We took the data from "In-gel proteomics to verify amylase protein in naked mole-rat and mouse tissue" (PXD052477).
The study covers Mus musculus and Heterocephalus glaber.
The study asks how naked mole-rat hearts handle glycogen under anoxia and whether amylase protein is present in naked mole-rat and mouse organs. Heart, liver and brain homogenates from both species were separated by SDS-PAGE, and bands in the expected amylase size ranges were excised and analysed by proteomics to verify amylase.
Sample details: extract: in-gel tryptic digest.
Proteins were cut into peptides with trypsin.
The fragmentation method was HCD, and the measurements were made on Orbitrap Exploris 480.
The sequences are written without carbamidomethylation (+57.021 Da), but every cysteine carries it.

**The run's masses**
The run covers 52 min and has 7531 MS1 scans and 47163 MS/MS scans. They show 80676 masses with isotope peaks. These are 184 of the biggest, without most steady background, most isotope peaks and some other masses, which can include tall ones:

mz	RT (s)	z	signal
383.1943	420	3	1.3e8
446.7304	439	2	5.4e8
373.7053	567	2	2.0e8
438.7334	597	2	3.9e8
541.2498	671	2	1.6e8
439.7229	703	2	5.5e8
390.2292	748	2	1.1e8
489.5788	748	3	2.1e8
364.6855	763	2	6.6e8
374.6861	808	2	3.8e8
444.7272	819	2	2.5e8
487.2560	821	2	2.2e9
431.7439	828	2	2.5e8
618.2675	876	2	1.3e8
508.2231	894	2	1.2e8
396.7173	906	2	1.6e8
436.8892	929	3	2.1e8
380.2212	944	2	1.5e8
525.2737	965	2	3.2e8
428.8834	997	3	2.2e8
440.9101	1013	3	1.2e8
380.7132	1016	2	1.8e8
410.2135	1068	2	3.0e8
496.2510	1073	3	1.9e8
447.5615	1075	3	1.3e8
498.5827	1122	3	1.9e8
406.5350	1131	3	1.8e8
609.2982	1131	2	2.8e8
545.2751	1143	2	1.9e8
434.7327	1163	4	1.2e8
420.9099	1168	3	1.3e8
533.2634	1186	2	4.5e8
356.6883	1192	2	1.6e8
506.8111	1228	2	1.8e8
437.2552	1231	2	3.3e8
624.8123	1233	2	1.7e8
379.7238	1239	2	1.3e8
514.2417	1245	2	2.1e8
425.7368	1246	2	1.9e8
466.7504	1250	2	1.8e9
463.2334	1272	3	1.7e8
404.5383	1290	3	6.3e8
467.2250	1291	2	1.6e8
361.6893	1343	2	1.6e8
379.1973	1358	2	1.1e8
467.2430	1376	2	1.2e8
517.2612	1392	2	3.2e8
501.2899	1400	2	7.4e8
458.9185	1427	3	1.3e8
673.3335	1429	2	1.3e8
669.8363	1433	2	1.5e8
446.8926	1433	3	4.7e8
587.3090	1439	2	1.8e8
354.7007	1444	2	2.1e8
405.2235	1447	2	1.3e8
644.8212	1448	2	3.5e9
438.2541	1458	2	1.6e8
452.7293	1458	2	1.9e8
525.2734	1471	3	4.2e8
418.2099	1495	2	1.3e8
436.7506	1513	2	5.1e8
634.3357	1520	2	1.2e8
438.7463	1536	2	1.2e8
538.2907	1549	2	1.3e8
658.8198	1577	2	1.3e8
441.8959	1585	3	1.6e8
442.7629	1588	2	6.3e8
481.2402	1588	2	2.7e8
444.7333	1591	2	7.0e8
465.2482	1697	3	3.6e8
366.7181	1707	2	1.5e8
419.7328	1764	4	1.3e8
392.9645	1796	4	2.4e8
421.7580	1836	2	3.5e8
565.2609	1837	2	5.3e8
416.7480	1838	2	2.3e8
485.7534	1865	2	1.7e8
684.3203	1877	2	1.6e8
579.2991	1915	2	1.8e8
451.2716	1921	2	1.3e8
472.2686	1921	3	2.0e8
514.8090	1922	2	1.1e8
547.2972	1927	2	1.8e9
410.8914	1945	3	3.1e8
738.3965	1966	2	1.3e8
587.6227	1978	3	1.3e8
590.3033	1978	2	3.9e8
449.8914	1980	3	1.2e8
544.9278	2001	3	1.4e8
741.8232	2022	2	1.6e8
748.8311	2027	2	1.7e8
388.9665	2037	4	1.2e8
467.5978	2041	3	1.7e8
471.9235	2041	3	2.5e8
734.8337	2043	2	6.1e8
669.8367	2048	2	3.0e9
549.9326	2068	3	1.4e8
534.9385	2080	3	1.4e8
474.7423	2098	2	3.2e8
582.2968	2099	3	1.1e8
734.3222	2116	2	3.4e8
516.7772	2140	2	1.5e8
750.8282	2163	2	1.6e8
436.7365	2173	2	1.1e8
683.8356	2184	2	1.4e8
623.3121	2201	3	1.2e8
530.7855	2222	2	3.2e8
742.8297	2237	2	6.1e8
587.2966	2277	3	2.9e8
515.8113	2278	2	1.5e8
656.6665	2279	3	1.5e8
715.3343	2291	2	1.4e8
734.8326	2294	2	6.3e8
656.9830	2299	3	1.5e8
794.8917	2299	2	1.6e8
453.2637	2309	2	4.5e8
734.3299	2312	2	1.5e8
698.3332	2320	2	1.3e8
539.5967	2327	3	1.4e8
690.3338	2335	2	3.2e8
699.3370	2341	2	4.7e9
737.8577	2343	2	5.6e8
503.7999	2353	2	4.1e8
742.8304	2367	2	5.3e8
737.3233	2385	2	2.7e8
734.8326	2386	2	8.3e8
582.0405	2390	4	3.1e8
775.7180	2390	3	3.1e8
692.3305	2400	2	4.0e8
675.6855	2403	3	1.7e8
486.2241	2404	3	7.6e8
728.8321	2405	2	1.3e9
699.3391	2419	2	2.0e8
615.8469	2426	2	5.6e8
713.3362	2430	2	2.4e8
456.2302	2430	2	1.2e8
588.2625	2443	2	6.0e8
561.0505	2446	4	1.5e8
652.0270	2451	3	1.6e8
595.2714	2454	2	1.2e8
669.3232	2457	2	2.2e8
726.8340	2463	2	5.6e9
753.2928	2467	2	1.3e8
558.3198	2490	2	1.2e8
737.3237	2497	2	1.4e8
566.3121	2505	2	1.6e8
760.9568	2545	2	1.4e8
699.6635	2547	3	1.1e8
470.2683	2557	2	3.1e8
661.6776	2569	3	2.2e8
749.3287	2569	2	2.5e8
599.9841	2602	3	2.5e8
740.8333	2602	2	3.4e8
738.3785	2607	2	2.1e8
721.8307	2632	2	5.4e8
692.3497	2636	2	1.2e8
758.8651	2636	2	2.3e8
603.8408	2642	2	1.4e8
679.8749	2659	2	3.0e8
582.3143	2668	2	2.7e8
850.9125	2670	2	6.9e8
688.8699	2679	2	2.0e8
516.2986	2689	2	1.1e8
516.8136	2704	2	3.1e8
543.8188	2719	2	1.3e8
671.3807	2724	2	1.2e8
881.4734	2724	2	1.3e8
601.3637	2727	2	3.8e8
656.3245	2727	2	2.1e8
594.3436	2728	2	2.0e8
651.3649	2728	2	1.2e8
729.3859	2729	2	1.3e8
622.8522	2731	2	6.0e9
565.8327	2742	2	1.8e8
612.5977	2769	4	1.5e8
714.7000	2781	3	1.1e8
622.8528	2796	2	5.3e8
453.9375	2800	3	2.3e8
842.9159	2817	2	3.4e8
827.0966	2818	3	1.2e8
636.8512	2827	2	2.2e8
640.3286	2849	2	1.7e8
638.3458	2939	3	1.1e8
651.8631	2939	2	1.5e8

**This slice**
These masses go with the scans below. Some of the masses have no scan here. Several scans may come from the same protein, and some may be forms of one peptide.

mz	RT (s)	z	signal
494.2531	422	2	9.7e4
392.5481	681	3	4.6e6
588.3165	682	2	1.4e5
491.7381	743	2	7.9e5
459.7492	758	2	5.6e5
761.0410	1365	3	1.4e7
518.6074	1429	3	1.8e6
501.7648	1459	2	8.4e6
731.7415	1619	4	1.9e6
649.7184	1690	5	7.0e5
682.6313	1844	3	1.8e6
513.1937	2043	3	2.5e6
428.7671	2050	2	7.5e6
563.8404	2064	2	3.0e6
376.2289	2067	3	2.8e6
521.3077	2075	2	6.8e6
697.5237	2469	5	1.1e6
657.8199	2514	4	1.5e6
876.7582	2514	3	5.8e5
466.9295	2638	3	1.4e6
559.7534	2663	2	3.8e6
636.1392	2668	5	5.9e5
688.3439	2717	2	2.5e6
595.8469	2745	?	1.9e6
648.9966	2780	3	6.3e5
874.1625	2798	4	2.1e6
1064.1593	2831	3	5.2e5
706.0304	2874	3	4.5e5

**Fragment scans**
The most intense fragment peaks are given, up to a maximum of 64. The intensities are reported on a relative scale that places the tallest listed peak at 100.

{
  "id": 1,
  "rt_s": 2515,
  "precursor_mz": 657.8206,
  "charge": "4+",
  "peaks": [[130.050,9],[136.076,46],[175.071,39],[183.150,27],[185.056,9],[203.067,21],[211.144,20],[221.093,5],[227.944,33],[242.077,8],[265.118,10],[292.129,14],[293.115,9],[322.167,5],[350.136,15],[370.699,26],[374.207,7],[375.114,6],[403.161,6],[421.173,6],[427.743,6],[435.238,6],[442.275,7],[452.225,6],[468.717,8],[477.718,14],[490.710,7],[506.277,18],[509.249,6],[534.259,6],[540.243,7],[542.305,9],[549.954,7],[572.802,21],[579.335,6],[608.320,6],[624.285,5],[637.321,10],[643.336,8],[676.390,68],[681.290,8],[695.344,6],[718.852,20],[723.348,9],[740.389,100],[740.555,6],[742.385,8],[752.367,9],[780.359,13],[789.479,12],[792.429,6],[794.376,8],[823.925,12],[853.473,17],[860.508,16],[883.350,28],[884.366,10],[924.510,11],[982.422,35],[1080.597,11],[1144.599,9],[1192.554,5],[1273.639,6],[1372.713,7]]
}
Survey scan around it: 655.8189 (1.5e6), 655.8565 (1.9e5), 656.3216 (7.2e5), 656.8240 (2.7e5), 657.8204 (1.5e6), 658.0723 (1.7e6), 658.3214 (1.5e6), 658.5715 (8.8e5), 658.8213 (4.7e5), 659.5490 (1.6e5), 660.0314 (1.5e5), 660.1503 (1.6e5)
Sequence: DSGDGVTHNVPIYEGYALPHAIM(+15.99)R
Estimated probability: 99%
Other candidates: none in contention
Annotated peaks:
y3: 435.24
y4: 506.28
y5: 643.34
y5 2+: 322.17
y6: 740.39
y6 2+: 370.70
y7: 853.47
y8: 924.51
y10: 1144.60
y10 2+: 572.80
y11: 1273.64
y11 2+: 637.32
y12 2+: 718.85
y14 2+: 823.93
b2: 203.07
b4: 375.11
b9: 883.35
b10: 982.42
b11 2+: 540.24
b12: 1192.55
y4-CH4SO: 442.28
y5-CH4SO: 579.34
y6-CH4SO: 676.39
y7-CH4SO: 789.48
y8-CH4SO: 860.51
y10-CH4SO: 1080.60
b2-H2O: 185.06
b3-H2O: 242.08
a2: 175.07
PI-CO internal: 183.15
PI internal: 211.14
GY internal: 221.09
YE-CO internal: 265.12
GYA internal: 292.13
YE internal: 293.12
YEG internal: 350.14
PIY internal: 374.21
EGYA internal: 421.17
VTHN internal: 452.23
imm Y: 136.08

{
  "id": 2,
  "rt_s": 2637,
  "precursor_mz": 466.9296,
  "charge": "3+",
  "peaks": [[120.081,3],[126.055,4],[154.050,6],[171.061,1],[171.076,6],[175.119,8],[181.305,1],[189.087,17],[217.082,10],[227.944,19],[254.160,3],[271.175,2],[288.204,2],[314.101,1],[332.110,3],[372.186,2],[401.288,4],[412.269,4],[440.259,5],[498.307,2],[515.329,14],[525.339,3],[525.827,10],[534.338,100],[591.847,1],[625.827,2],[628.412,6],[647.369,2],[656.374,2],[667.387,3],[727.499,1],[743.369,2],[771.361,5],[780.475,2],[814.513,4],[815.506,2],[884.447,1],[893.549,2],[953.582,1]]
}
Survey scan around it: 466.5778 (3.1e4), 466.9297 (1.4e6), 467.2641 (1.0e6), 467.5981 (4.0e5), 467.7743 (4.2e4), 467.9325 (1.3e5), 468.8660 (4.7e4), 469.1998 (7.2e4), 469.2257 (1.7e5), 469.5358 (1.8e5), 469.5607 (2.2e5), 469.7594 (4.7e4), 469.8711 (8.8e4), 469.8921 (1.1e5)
Sequence: SEDPRSVINLLR
Estimated probability: 99%
Other candidates: none in contention
Annotated peaks:
y1: 175.12
y2: 288.20
y3: 401.29
y4: 515.33
y5: 628.41
y7: 814.51
y9 2+: 534.34
y10 2+: 591.85
y11 2+: 656.37
b2: 217.08
b3: 332.11
b7: 771.36
b8: 884.45
y2-NH3: 271.18
y4-NH3: 498.31
y8-NH3: 953.58
y9-H2O 2+: 525.34
y9-NH3 2+: 525.83
y11-H2O 2+: 647.37
b3-H2O: 314.10
a2: 189.09
a7: 743.37
PR internal: 254.16
PRSV internal: 440.26
PRSVIN internal: 667.39

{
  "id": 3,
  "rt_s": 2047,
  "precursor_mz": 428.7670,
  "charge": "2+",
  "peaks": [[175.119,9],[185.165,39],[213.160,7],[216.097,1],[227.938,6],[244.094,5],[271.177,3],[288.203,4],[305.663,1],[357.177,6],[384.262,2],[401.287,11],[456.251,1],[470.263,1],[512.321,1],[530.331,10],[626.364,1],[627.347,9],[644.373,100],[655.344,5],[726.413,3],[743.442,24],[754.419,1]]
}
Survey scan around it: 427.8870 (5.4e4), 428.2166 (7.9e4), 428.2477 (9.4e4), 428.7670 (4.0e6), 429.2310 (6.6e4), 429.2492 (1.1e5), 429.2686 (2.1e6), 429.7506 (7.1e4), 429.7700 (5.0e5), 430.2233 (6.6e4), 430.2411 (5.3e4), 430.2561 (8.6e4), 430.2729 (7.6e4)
Sequence: LVNELIR
Estimated probability: 99%
Other candidates: none in contention
Annotated peaks:
y1: 175.12
y2: 288.20
y3: 401.29
y4: 530.33
y5: 644.37
y6: 743.44
b2: 213.16
b4: 456.25
y2-NH3: 271.18
y3-NH3: 384.26
y4-H2O: 512.32
y5-H2O: 626.36
y5-NH3: 627.35
y6-NH3: 726.41
a2: 185.17
NE-CO internal: 216.10
NE internal: 244.09
NEL internal: 357.18
NELI internal: 470.26

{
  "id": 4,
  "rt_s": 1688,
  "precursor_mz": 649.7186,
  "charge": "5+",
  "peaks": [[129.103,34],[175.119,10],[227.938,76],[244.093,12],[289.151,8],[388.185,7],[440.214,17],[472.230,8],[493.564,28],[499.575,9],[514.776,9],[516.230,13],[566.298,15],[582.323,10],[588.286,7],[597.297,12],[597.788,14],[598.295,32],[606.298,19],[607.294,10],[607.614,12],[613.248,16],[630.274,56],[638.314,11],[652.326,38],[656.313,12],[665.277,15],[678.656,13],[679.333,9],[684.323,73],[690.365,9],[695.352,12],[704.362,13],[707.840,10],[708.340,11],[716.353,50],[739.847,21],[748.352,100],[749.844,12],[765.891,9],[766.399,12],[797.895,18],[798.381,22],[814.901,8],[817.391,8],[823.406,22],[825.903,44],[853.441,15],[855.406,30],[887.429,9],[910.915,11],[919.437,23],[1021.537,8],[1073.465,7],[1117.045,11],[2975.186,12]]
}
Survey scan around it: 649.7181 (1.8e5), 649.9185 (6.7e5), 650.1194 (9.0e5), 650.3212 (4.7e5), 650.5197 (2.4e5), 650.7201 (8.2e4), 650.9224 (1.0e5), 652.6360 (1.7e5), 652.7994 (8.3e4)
Sequence: (+42.01)-SKEENPASKPTPVQDVQGDGRWM(+15.99)SLHHR
Estimated probability: 90%
Other candidates: none in contention
Annotated peaks:
y1: 175.12
y9 2+: 598.30
y11 2+: 684.32
y12 2+: 748.35
y13 2+: 797.90
y14 2+: 855.41
y15 2+: 919.44
y17 3+: 678.66
b4: 516.23
b5: 630.27
b11 2+: 606.30
b13 2+: 704.36
b15 2+: 825.90
y9-CH4SO 2+: 566.30
y11-CH4SO 2+: 652.33
y12-CH4SO 2+: 716.35
y12-NH3 2+: 739.85
y13-CH4SO 2+: 765.89
y14-CH4SO 2+: 823.41
y15-CH4SO 2+: 887.43
y15-NH3 2+: 910.92
b5-NH3: 613.25
b11-H2O 2+: 597.30
b11-NH3 2+: 597.79
b13-H2O 2+: 695.35
b15-NH3 2+: 817.39
EN internal: 244.09
PVQD internal: 440.21
PASKPT internal: 582.32
PTPVQD internal: 638.31
y13-CH4SO 2+ iso1: 766.40

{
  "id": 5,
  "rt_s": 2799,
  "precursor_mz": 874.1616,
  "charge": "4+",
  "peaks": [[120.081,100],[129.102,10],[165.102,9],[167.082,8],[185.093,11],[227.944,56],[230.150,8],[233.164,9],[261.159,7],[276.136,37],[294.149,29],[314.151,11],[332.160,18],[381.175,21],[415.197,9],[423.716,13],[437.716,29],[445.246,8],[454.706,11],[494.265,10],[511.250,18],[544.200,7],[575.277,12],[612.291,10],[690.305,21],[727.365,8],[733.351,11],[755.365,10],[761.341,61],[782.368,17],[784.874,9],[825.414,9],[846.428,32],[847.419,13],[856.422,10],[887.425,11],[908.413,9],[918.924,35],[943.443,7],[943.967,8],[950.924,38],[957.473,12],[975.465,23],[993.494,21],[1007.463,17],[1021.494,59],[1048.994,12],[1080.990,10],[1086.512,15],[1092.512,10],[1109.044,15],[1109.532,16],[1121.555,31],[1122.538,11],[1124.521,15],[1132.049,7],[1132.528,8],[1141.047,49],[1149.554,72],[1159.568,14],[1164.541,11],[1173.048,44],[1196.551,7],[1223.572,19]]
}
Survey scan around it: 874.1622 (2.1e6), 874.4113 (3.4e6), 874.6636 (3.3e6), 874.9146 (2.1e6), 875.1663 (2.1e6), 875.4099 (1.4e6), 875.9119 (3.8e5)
Sequence: FRCPEALFQPSFLGM(+15.99)ESSGIHETTFNSIM(+15.99)K
Estimated probability: 99%
Other candidates: none in contention
Annotated peaks:
y2: 294.15
y4: 494.27
y7: 856.42
y8: 957.47
y9: 1086.51
y10: 1223.57
y10 2+: 612.29
y17 2+: 950.92
y19 2+: 1080.99
y20 2+: 1124.52
y21 2+: 1173.05
y21 3+: 782.37
b5: 690.31
b6: 761.34
b6 2+: 381.18
b7 2+: 437.72
b8: 1021.49
b8 2+: 511.25
b9: 1149.55
b9 2+: 575.28
b17 2+: 1007.46
y1-H2O: 129.10
y2-CH4SO: 230.15
y2-H2O: 276.14
y17-CH4SO 2+: 918.92
y20-CH4SO 2+: 1092.51
y21-CH4SO 2+: 1141.05
y21-NH3 2+: 1164.54
b9-NH3: 1132.53
a6: 733.35
a8: 993.49
a9: 1121.56
PS-H2O internal: 167.08
PS internal: 185.09
LF-CO internal: 233.16
LF internal: 261.16
PSF-H2O internal: 314.15
PSF internal: 332.16
PSFL internal: 445.25
imm F: 120.08

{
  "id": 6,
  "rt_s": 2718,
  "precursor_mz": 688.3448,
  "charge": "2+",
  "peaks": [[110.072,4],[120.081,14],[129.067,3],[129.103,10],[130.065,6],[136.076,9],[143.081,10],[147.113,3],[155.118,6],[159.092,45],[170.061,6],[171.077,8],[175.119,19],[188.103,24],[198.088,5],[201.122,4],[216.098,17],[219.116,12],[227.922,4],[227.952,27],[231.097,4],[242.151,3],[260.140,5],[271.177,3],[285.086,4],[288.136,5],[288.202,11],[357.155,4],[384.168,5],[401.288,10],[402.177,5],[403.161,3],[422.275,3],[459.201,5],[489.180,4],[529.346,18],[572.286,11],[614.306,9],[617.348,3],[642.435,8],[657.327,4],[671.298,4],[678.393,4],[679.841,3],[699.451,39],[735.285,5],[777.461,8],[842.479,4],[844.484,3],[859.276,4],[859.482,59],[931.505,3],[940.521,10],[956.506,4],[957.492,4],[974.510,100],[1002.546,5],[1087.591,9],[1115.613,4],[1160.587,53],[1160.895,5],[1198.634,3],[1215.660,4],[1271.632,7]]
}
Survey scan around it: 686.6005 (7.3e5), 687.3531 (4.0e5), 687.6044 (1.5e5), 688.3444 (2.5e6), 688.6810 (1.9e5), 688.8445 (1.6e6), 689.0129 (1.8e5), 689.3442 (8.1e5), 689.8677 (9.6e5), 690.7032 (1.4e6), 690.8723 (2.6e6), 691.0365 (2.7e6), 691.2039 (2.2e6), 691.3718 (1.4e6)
Sequence: NTWDCGLQILR
Estimated probability: 99%
Other candidates: none in contention
Annotated peaks:
y1: 175.12
y2: 288.20
y3: 401.29
y4: 529.35
y5: 642.44
y6: 699.45
y7: 859.48
y8: 974.51
y9: 1160.59
b2: 216.10
b3: 402.18
y2-NH3: 271.18
y8-H2O: 956.51
y9-NH3 2+: 572.29
b2-H2O: 198.09
b3-H2O: 384.17
a2: 188.10
LQ internal: 242.15
TW-CO internal: 260.14
TW internal: 288.14
TWD internal: 403.16
CGLQ internal: 459.20
imm W: 159.09
Probably mixed in: M(+15.99)VTEEEIQFYVQQFKK/3 at m/z 688.34, with y1 147.11, y3 422.28, y5 678.39, b6 735.29, y6 777.46, y7 940.52, y8 1087.59, y9 1215.66

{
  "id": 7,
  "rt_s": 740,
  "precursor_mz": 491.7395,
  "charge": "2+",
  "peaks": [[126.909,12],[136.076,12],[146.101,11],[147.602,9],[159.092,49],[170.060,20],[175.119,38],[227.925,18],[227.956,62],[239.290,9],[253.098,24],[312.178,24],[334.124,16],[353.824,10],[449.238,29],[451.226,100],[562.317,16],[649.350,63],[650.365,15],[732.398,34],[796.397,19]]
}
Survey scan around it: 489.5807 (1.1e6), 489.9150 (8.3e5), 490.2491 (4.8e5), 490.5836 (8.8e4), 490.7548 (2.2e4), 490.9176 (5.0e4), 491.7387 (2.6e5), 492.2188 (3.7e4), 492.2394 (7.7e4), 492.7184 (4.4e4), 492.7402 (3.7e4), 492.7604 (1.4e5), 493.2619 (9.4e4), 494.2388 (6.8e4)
Sequence: WM(+15.99)SLHHR
Estimated probability: 99%
Other candidates: none in contention
Annotated peaks:
y1: 175.12
y2: 312.18
y3: 449.24
y4: 562.32
y5: 649.35
y6: 796.40
b2: 334.12
imm W: 159.09

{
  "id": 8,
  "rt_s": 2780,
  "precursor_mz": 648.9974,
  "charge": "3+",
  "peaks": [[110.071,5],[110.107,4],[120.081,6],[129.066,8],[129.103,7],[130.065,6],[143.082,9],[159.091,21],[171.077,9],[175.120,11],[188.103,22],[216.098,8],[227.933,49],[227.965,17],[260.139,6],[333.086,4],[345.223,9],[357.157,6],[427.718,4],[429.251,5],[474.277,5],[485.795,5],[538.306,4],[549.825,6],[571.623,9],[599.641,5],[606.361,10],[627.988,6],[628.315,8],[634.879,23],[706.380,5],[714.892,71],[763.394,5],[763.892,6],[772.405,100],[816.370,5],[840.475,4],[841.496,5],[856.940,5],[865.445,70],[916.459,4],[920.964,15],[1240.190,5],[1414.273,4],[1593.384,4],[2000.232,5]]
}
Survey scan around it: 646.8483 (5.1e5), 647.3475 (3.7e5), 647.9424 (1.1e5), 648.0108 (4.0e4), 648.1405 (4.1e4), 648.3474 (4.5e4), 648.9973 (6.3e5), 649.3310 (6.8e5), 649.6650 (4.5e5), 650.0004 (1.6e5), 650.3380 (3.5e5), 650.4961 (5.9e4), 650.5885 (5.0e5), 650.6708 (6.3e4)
Sequence: NTWDCGLQILRNEGLR
Estimated probability: 99%
Other candidates: none in contention
Annotated peaks:
y1: 175.12
y3: 345.22
y7 2+: 429.25
y8 2+: 485.80
y9 2+: 549.83
y10 2+: 606.36
y11 2+: 634.88
y12 2+: 714.89
y13 2+: 772.41
y14 2+: 865.45
b2: 216.10
y7-NH3: 840.48
y12-NH3 2+: 706.38
y13-H2O 2+: 763.39
y13-NH3 2+: 763.89
y14-NH3 2+: 856.94
a2: 188.10
DCG internal: 333.09
imm W: 159.09

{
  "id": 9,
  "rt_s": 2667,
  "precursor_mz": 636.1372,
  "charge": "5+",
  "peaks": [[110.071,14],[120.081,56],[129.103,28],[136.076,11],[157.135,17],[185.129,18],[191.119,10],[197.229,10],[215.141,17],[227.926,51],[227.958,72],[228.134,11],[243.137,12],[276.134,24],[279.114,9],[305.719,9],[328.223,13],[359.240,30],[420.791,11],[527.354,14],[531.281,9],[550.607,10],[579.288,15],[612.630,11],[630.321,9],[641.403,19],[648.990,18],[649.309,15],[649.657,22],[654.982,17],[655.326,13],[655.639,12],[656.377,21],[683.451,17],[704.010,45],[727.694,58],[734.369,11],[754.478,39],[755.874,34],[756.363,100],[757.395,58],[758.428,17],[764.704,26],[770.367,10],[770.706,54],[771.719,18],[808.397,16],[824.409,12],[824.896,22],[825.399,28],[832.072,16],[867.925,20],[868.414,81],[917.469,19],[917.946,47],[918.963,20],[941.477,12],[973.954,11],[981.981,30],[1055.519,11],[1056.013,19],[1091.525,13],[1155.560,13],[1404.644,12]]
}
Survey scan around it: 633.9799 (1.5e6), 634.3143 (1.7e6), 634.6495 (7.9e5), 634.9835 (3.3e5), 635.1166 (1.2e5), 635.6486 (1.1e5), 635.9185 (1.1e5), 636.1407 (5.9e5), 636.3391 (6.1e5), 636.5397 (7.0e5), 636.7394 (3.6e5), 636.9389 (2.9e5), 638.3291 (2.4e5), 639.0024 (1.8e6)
Sequence: no reliable match

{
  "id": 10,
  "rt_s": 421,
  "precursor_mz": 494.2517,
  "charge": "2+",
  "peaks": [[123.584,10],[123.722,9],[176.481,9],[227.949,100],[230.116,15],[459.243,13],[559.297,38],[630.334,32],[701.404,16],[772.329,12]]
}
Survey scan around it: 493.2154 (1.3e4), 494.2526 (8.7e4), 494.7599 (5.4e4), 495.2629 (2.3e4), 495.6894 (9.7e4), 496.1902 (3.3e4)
Sequence: GATQAGAAQGR
Estimated probability: 85%
Other candidates: none in contention
Annotated peaks:
y6: 559.30
y7: 630.33
b3: 230.12

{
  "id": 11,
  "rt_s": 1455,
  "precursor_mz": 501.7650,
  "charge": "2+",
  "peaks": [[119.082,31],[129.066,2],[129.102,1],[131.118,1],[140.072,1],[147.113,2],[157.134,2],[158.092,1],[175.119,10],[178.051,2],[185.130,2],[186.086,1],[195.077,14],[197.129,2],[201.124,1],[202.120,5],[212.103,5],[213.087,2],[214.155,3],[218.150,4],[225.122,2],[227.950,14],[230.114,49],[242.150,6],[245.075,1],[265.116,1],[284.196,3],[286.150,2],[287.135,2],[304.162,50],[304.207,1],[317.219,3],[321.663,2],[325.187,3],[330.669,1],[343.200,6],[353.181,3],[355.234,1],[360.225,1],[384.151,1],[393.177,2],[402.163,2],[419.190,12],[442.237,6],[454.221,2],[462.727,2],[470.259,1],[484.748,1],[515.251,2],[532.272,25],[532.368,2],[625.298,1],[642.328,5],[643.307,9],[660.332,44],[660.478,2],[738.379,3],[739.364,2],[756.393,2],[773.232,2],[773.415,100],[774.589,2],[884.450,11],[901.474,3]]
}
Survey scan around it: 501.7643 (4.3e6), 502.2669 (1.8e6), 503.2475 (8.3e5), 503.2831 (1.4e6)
Sequence: TQLQLDER
Estimated probability: 99%
Other candidates: none in contention
Annotated peaks:
y1: 175.12
y2: 304.16
y3: 419.19
y4: 532.27
y5: 660.33
y5 2+: 330.67
y6: 773.42
y7: 901.47
b2: 230.11
b3: 343.20
y1-NH3: 158.09
y2-H2O: 286.15
y2-NH3: 287.14
y3-NH3: 402.16
y4-NH3: 515.25
y5-NH3: 643.31
y5-H2O 2+: 321.66
y6-NH3: 756.39
y7-NH3: 884.45
y7-H2O 2+: 442.24
b2-H2O: 212.10
b2-NH3: 213.09
b3-H2O: 325.19
a2: 202.12
QL-CO internal: 214.16
QL internal: 242.15
DE internal: 245.08
LQL internal: 355.23
LQLD internal: 470.26

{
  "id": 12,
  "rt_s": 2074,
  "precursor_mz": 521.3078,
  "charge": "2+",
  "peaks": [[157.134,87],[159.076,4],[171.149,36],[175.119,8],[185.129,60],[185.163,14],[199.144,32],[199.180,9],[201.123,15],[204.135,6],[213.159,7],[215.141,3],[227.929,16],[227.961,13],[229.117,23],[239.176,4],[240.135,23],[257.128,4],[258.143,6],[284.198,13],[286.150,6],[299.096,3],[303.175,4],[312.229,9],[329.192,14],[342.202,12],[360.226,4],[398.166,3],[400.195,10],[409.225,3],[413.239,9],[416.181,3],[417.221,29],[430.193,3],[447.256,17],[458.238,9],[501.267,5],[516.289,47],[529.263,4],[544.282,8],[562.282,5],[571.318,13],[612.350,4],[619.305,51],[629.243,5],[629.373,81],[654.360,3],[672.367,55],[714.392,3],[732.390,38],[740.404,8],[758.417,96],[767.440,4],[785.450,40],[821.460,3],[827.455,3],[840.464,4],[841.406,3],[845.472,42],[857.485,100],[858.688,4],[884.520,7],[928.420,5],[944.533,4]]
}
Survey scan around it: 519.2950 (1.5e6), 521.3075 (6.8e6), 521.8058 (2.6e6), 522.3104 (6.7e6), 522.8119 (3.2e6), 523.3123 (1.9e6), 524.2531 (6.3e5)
Sequence: AIVELVNQR
Estimated probability: 99%
Other candidates: none in contention
Annotated peaks:
y1: 175.12
y2: 303.18
y3: 417.22
y4: 516.29
y5: 629.37
y6: 758.42
y7: 857.49
b2: 185.13
b3: 284.20
b4: 413.24
y2-NH3: 286.15
y3-NH3: 400.20
y5-NH3: 612.35
y6-H2O: 740.40
y7-NH3: 840.46
a2: 157.13
IV-CO internal: 185.16
VE-CO internal: 201.12
IV internal: 213.16
VE internal: 229.12
IVE internal: 342.20

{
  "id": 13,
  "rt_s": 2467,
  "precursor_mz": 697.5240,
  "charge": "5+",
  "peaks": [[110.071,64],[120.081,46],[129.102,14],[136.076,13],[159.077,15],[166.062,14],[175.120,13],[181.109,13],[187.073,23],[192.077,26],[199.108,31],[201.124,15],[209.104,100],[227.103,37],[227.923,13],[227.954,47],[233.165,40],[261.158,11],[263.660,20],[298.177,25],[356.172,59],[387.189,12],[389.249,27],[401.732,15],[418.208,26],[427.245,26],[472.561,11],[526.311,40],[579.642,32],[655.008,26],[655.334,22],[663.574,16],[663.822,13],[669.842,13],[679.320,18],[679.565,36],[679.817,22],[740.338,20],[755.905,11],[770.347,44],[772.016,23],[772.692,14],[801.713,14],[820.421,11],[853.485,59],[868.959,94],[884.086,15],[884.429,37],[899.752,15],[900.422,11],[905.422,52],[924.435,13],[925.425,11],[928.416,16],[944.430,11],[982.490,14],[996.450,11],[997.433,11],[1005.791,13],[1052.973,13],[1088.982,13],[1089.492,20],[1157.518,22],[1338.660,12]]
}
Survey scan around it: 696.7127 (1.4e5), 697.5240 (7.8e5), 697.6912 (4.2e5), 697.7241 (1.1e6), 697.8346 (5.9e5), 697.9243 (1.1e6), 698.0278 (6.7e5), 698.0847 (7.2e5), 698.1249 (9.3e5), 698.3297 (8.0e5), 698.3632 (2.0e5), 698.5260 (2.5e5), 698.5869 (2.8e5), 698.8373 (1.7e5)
Sequence: AHFLDADPGFVHSDGTISHHDM(+15.99)YDYLHLTR
Estimated probability: 90%
Other candidates: none in contention
Annotated peaks:
y1: 175.12
y3: 389.25
y4: 526.31
y4 2+: 263.66
y6 2+: 401.73
y11 2+: 740.34
y18 2+: 1088.98
y19 2+: 1157.52
y19 3+: 772.02
y23 3+: 905.42
y26 3+: 1005.79
b2: 209.10
b3: 356.17
b7: 770.35
b9: 924.44
y14-NH3 2+: 900.42
b18-H2O 2+: 925.43
a2: 181.11
DGTI internal: 387.19
imm H: 110.07
imm F: 120.08
imm Y: 136.08
y18 2+ iso1: 1089.49

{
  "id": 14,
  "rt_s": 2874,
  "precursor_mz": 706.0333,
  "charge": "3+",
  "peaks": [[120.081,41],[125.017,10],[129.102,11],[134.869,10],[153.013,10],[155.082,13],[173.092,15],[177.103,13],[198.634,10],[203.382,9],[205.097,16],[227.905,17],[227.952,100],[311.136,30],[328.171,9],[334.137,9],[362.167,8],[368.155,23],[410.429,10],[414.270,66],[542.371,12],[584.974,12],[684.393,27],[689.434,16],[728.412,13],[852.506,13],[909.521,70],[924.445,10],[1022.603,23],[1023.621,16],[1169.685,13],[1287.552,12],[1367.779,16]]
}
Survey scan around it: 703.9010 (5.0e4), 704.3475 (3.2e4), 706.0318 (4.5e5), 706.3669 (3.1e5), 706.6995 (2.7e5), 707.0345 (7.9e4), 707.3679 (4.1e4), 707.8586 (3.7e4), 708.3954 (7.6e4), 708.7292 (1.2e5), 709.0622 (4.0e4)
Sequence: EAQGFESPTFLGYFKPGLK
Estimated probability: 90%
Other candidates: none in contention
Annotated peaks:
y4: 414.27
y5: 542.37
y6: 689.43
y7: 852.51
y8: 909.52
y9: 1022.60
y10: 1169.69
y12: 1367.78
y12 2+: 684.39
y1-H2O: 129.10
b3-H2O: 311.14
b4-H2O: 368.16
a2: 173.09
PG internal: 155.08
GF-CO internal: 177.10
GF internal: 205.10
imm F: 120.08

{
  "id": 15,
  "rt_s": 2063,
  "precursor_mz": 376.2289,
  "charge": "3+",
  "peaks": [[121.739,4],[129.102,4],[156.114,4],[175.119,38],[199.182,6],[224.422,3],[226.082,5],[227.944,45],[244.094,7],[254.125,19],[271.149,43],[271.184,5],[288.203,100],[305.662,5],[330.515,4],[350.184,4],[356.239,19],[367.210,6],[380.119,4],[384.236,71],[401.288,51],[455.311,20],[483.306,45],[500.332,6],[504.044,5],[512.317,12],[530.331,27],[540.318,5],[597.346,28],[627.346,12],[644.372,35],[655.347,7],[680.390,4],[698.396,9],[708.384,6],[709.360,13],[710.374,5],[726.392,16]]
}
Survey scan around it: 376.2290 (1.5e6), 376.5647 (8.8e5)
Against scan 3, this peptide measures about 270.15 Da heavier. Shared peaks include that scan's y1, y2, y3, y4 and y5. Shifted by that mass: scan 3's b2 to 483.31 (b4 here), b4 to 726.39 (b6 here).
Sequence: NRLVNELIR
Estimated probability: 99%
Other candidates: none in contention
Annotated peaks:
y1: 175.12
y2: 288.20
y3: 401.29
y4: 530.33
y5: 644.37
b2: 271.15
b3: 384.24
b4: 483.31
b5: 597.35
b6: 726.39
y4-H2O: 512.32
y5-NH3: 627.35
b2-NH3: 254.13
b3-NH3: 367.21
b6-H2O: 708.38
b6-NH3: 709.36
a3: 356.24
a4: 455.31
a6: 698.40
NE-H2O internal: 226.08
NE internal: 244.09

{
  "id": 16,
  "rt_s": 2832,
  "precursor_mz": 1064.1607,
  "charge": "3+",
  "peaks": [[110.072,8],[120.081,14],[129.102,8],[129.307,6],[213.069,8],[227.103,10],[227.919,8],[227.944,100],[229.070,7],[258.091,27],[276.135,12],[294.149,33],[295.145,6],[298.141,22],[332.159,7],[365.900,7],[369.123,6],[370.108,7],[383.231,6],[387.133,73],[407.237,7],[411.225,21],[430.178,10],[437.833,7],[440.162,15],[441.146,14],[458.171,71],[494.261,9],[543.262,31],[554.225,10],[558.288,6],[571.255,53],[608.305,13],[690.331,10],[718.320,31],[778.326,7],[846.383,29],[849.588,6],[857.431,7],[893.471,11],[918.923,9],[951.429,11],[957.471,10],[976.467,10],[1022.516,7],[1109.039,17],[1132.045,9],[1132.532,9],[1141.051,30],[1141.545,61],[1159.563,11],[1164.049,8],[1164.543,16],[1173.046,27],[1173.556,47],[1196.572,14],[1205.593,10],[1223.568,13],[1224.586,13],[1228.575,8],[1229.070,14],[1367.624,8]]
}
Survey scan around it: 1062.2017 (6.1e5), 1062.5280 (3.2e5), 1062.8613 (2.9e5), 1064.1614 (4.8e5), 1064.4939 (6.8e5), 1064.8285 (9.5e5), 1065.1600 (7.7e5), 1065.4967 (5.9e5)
Relative to scan 5, the neutral mass is about 303.16 Da lighter. Shared peaks include scan 5's y2, y4, y8, y10 and y21 2+. Moved by the same mass: scan 5's b9 to 846.38 (b7 here).
Sequence: CPEALFQPSFLGM(+15.99)ESSGIHETTFNSIM(+15.99)K
Estimated probability: 90%
Other candidates: none in contention
Annotated peaks:
y2: 294.15
y3: 407.24
y4: 494.26
y5: 608.31
y8: 957.47
y10: 1223.57
y21 2+: 1173.05
b2: 258.09
b3: 387.13
b4: 458.17
b5: 571.26
b6: 718.32
b7: 846.38
y1-H2O: 129.10
y2-H2O: 276.14
y8-CH4SO: 893.47
y9-CH4SO: 1022.52
y21-CH4SO 2+: 1141.05
y21-H2O 2+: 1164.05
y21-NH3 2+: 1164.54
y22-NH3 2+: 1228.58
b3-H2O: 369.12
b4-H2O: 440.16
a4: 430.18
a5: 543.26
a6: 690.33
PE internal: 227.10
PEA internal: 298.14
PSF internal: 332.16
PEAL internal: 411.23
PEALF internal: 558.29
imm H: 110.07
imm F: 120.08
y21-CH4SO 2+ iso1: 1141.55
y21 2+ iso1: 1173.56
y22-NH3 2+ iso1: 1229.07

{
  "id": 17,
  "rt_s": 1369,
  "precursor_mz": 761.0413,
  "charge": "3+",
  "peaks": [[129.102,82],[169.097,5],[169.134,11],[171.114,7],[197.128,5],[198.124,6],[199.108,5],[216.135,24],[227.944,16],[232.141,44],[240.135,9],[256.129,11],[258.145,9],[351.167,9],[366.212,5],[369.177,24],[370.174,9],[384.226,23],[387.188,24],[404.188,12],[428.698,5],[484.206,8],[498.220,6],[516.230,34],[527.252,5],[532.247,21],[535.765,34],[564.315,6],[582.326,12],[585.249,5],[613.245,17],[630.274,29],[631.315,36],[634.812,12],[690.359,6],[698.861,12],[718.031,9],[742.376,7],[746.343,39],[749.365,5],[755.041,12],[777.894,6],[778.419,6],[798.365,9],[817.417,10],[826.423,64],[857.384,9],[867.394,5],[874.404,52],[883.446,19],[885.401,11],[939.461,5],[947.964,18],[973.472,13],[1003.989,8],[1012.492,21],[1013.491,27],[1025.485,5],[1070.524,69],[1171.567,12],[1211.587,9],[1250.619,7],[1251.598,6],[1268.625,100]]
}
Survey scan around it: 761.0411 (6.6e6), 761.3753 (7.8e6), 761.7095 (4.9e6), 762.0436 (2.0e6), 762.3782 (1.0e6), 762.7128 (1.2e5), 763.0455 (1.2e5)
Sequence: (+42.01)-SKEENPASKPTPVQDVQGDGR
Estimated probability: 99%
Other candidates: none in contention
Annotated peaks:
y2: 232.14
y4: 404.19
y5: 532.25
y6: 631.32
y7: 746.34
y8: 874.40
y9: 973.47
y10: 1070.52
y10 2+: 535.77
y11: 1171.57
y12: 1268.63
y12 2+: 634.81
y13 2+: 698.86
y14 2+: 742.38
y15 2+: 777.89
y16 2+: 826.42
y17 2+: 883.45
y18 2+: 947.96
y19 2+: 1012.49
y20 3+: 718.03
b2: 258.15
b3: 387.19
b4: 516.23
b5: 630.27
b7: 798.37
b8: 885.40
b9: 1013.49
b11: 1211.59
b17 2+: 939.46
b19 2+: 1025.49
y8-NH3: 857.38
y8-H2O 2+: 428.70
y10-NH3 2+: 527.25
y12-H2O: 1250.62
y12-NH3: 1251.60
y13-NH3 2+: 690.36
y16-H2O 2+: 817.42
b2-H2O: 240.14
b3-H2O: 369.18
b4-H2O: 498.22
b5-NH3: 613.25
b8-H2O: 867.39
precursor-H2O 3+: 755.04
PA internal: 169.10
PV-CO internal: 169.13
PT-CO internal: 171.11
PV internal: 197.13
SK-H2O internal: 198.12
PT internal: 199.11
SK internal: 216.14
PAS internal: 256.13
NPAS internal: 370.17
PASK internal: 384.23
PASKPT internal: 582.33

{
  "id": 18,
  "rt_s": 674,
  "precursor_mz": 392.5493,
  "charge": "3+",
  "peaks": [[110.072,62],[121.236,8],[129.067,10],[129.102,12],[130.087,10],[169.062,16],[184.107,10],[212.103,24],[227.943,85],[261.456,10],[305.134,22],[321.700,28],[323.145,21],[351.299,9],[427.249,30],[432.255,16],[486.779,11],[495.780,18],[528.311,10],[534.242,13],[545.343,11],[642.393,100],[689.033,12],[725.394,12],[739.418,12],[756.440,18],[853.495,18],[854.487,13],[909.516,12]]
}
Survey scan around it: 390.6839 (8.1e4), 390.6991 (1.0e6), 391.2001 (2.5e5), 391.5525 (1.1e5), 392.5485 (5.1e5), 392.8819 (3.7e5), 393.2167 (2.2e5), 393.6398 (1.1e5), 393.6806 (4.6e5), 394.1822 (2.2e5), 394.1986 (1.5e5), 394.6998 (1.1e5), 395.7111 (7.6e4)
Sequence: GQHPNPLREK
Estimated probability: 99%
Other candidates: none in contention
Annotated peaks:
y3: 432.26
y4: 545.34
y5: 642.39
y5 2+: 321.70
y6: 756.44
y7: 853.50
y7 2+: 427.25
y8 2+: 495.78
b3: 323.15
b5: 534.24
y1-H2O: 129.10
y1-NH3: 130.09
y4-NH3: 528.31
y6-NH3: 739.42
y8-H2O 2+: 486.78
b2-NH3: 169.06
b3-H2O: 305.13
PN-CO internal: 184.11
PN internal: 212.10
imm H: 110.07

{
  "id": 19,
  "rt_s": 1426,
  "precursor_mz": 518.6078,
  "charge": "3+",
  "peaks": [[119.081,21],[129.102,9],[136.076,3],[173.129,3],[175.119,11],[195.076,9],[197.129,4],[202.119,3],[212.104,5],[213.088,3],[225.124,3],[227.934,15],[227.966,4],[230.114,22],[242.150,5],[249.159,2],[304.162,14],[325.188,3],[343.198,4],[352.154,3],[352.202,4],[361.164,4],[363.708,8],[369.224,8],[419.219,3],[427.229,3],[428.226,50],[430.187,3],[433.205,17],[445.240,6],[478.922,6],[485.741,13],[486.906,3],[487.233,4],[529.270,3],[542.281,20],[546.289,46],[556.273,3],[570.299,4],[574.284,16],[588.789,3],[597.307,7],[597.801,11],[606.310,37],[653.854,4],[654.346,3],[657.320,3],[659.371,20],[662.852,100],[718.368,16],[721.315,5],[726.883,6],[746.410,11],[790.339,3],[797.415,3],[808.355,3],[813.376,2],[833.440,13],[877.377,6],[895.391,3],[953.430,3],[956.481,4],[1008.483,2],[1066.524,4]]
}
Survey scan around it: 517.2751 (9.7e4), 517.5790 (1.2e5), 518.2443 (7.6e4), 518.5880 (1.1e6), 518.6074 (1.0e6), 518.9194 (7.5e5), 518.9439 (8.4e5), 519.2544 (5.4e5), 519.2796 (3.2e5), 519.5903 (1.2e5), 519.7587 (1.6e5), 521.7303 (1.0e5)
Compared with scan 11, this peptide measures about 551.29 Da heavier. Shared peaks include scan 11's b2, b3 and y1. Shifted by that mass, divided by the ion's charge: that scan's y5 2+ to 606.31 (y10 2+ here).
Sequence: TQLQLDERSNPPR
Estimated probability: 99%
Other candidates: none in contention
Annotated peaks:
y1: 175.12
y3: 369.22
y5: 570.30
y6 2+: 363.71
y7 2+: 428.23
y8 2+: 485.74
y9 2+: 542.28
y10 2+: 606.31
y11 2+: 662.85
y12 2+: 726.88
b2: 230.11
b3: 343.20
y3-NH3: 352.20
y7-H2O 2+: 419.22
y9-NH3: 1066.52
y10-H2O 2+: 597.31
y10-NH3 2+: 597.80
y11-H2O 2+: 653.85
y12-NH3 2+: 718.37
b2-H2O: 212.10
b2-NH3: 213.09
b3-H2O: 325.19
a2: 202.12
QL internal: 242.15

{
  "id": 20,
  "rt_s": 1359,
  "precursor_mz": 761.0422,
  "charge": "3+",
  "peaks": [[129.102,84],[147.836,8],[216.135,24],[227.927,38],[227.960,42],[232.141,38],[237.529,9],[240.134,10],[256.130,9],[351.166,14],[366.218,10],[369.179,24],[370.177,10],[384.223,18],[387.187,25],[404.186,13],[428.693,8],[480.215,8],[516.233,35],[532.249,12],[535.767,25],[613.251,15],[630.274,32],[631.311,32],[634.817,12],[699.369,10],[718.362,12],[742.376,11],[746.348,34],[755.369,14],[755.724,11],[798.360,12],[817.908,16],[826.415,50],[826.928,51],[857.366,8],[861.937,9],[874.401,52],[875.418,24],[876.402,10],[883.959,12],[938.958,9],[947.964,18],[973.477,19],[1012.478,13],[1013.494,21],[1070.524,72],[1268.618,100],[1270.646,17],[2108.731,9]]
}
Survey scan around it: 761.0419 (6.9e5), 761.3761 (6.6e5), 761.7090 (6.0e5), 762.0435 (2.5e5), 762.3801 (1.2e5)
The same precursor as scan 17 and at about the same time. Recurring here: that scan's y10, y10 2+, y12, y12 2+, y14 2+, y16 2+, y18 2+ and y19 2+.
Sequence: (+42.01)-SKEENPASKPTPVQDVQGDGR
Estimated probability: 99%
Other candidates: none in contention
Annotated peaks:
y2: 232.14
y4: 404.19
y5: 532.25
y6: 631.31
y7: 746.35
y8: 874.40
y9: 973.48
y10: 1070.52
y10 2+: 535.77
y12: 1268.62
y12 2+: 634.82
y14 2+: 742.38
y16 2+: 826.42
y18 2+: 947.96
y19 2+: 1012.48
b3: 387.19
b4: 516.23
b5: 630.27
b7: 798.36
b9: 1013.49
y8-NH3: 857.37
y8-H2O 2+: 428.69
y16-NH3 2+: 817.91
y18-H2O 2+: 938.96
b2-H2O: 240.13
b3-H2O: 369.18
b5-NH3: 613.25
precursor-NH3 3+: 755.37
SK internal: 216.14
PAS internal: 256.13
PASK internal: 384.22

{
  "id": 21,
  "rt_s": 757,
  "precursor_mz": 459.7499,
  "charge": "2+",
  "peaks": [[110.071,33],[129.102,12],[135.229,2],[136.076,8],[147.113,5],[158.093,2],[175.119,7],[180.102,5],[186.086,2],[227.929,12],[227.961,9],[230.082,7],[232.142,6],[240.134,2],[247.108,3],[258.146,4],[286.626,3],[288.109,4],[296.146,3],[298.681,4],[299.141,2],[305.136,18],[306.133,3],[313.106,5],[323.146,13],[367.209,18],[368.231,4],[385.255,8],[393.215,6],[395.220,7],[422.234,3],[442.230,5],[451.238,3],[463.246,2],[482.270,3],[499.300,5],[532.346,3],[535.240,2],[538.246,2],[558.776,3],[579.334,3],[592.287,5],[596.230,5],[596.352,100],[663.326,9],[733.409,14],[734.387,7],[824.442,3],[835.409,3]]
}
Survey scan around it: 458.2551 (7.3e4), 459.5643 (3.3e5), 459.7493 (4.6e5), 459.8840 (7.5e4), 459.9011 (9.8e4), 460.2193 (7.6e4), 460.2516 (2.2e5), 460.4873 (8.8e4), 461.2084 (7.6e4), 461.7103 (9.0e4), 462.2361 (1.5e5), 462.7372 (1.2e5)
Compared with scan 18, this peptide measures about 257.14 Da lighter. The peaks in common include that scan's b3. Shifted by that mass, divided by the ion's charge: that scan's y3 to 175.12 (y1 here), y5 to 385.26 (y3 here), y6 to 499.30 (y4 here), y7 to 596.35 (y5 here), y7 2+ to 298.68 (y5 2+ here).
Sequence: GQHPNPLR
Estimated probability: 80%
Other candidates: none in contention
Annotated peaks:
y1: 175.12
y3: 385.26
y4: 499.30
y5: 596.35
y5 2+: 298.68
y6: 733.41
y6 2+: 367.21
b2: 186.09
b3: 323.15
y3-NH3: 368.23
y4-NH3: 482.27
b3-H2O: 305.14
a2: 158.09
precursor-NH3 2+: 451.24
imm H: 110.07

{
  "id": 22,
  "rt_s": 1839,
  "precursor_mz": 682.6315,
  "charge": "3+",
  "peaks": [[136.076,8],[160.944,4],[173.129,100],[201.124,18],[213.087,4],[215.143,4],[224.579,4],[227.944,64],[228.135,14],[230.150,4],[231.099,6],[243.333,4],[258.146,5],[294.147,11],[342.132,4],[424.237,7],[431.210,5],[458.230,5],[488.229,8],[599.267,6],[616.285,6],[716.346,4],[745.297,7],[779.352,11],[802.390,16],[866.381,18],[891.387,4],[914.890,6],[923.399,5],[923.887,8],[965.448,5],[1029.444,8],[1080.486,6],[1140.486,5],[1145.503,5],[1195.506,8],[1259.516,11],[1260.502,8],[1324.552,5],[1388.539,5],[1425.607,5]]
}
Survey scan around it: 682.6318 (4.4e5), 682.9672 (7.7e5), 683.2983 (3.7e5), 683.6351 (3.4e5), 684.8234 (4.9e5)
Sequence: SLGGLETEDDYSYQGHM(+15.99)K
Estimated probability: 99%
Other candidates: none in contention
Annotated peaks:
y2: 294.15
y3: 431.21
y4: 488.23
y5: 616.29
y6: 779.35
y7: 866.38
y8: 1029.44
y10: 1259.52
y11: 1388.54
y12 2+: 745.30
y16 2+: 923.40
b2: 201.12
b3: 258.15
y5-NH3: 599.27
y7-CH4SO: 802.39
y8-CH4SO: 965.45
y10-CH4SO: 1195.51
y11-CH4SO: 1324.55
y16-CH4SO 2+: 891.39
a2: 173.13
a3: 230.15
ET-H2O internal: 213.09
LGG internal: 228.14
ET internal: 231.10
imm Y: 136.08

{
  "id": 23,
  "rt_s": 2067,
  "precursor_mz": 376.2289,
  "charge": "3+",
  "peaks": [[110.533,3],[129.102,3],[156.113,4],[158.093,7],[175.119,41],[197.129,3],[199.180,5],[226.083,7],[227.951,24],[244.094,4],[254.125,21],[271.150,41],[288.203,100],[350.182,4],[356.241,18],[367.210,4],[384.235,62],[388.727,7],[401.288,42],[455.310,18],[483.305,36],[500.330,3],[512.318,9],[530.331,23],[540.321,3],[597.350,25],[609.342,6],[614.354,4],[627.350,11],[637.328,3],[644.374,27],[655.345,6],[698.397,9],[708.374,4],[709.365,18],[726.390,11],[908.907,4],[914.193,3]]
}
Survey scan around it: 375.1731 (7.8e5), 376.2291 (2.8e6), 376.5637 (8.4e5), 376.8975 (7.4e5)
Same precursor as scan 15 and at about the same time. Recurring here: scan 15's b4, b5, b6, y1, y2, y3, y4 and y5.
Sequence: NRLVNELIR
Estimated probability: 99%
Other candidates: none in contention
Annotated peaks:
y1: 175.12
y2: 288.20
y3: 401.29
y4: 530.33
y5: 644.37
b2: 271.15
b3: 384.24
b4: 483.31
b5: 597.35
b6: 726.39
y1-NH3: 158.09
y4-H2O: 512.32
y5-NH3: 627.35
b2-NH3: 254.13
b3-NH3: 367.21
b6-H2O: 708.37
b6-NH3: 709.37
a3: 356.24
a4: 455.31
a6: 698.40
NE-H2O internal: 226.08
NE internal: 244.09

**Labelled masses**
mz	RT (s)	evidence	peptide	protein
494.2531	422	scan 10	GATQAGAAQGR	Gsn
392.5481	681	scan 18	GQHPNPLREK	Pafah1b3
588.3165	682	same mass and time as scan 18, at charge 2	GQHPNPLREK	Pafah1b3
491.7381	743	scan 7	WM(+15.99)SLHHR	Pafah1b3
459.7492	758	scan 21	GQHPNPLR (uncertain)	Pafah1b3, if the peptide is right
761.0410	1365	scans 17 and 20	(+42.01)-SKEENPASKPTPVQDVQGDGR	Pafah1b3
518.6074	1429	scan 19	TQLQLDERSNPPR	Slc25a1
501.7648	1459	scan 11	TQLQLDER	Slc25a1
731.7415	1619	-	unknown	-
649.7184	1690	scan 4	(+42.01)-SKEENPASKPTPVQDVQGDGRWM(+15.99)SLHHR	Pafah1b3
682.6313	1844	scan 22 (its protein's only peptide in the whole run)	SLGGLETEDDYSYQGHM(+15.99)K	Ctsf (rests on one peptide)
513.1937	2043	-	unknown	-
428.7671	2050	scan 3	LVNELIR	Pafah1b3
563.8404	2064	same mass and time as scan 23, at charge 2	NRLVNELIR	Pafah1b3
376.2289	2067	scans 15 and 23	NRLVNELIR	Pafah1b3
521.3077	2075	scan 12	AIVELVNQR	Pafah1b3
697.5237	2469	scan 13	AHFLDADPGFVHSDGTISHHDM(+15.99)YDYLHLTR	Pafah1b3
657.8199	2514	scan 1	DSGDGVTHNVPIYEGYALPHAIM(+15.99)R	Actc1 (or a close relative)
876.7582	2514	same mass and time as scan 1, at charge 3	DSGDGVTHNVPIYEGYALPHAIM(+15.99)R	Actc1 (or a close relative)
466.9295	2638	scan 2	SEDPRSVINLLR	RPE
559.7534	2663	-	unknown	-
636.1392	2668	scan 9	unknown	-
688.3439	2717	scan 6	NTWDCGLQILR	Slc25a1
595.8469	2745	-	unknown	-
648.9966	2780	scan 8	NTWDCGLQILRNEGLR	Slc25a1
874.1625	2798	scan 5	FRCPEALFQPSFLGM(+15.99)ESSGIHETTFNSIM(+15.99)K	Actb
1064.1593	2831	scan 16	CPEALFQPSFLGM(+15.99)ESSGIHETTFNSIM(+15.99)K	Actb
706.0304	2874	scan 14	EAQGFESPTFLGYFKPGLK	Gsn

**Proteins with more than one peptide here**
- Scans 3, 4, 7, 12, 13, 15, 17, 18, 20 and 23: 8 peptides of Platelet-activating factor acetylhydrolase IB subunit alpha1 (Pafah1b3, G5AZR4, Heterocephalus glaber). These scans cover residues 2-29, 119-127, 142-160 and 169-198 of its 231 residues. Scan 21 may belong here too.
- Scans 5 and 16: 2 peptides of Actin, cytoplasmic 1 (Actb, G5BI78, Heterocephalus glaber). These scans cover residues 255-284 of its 375 residues.
- Scans 6, 8, 11 and 19: 4 peptides of Tricarboxylate transport protein, mitochondrial (Slc25a1, G5C052, Heterocephalus glaber). These scans cover residues 51-63 and 258-273 of its 311 residues.
- Scans 10 and 14: 2 peptides of Gelsolin (Gsn, A0AAX6QVY5, Heterocephalus glaber). These scans cover residues 27-37 and 147-165 of its 781 residues.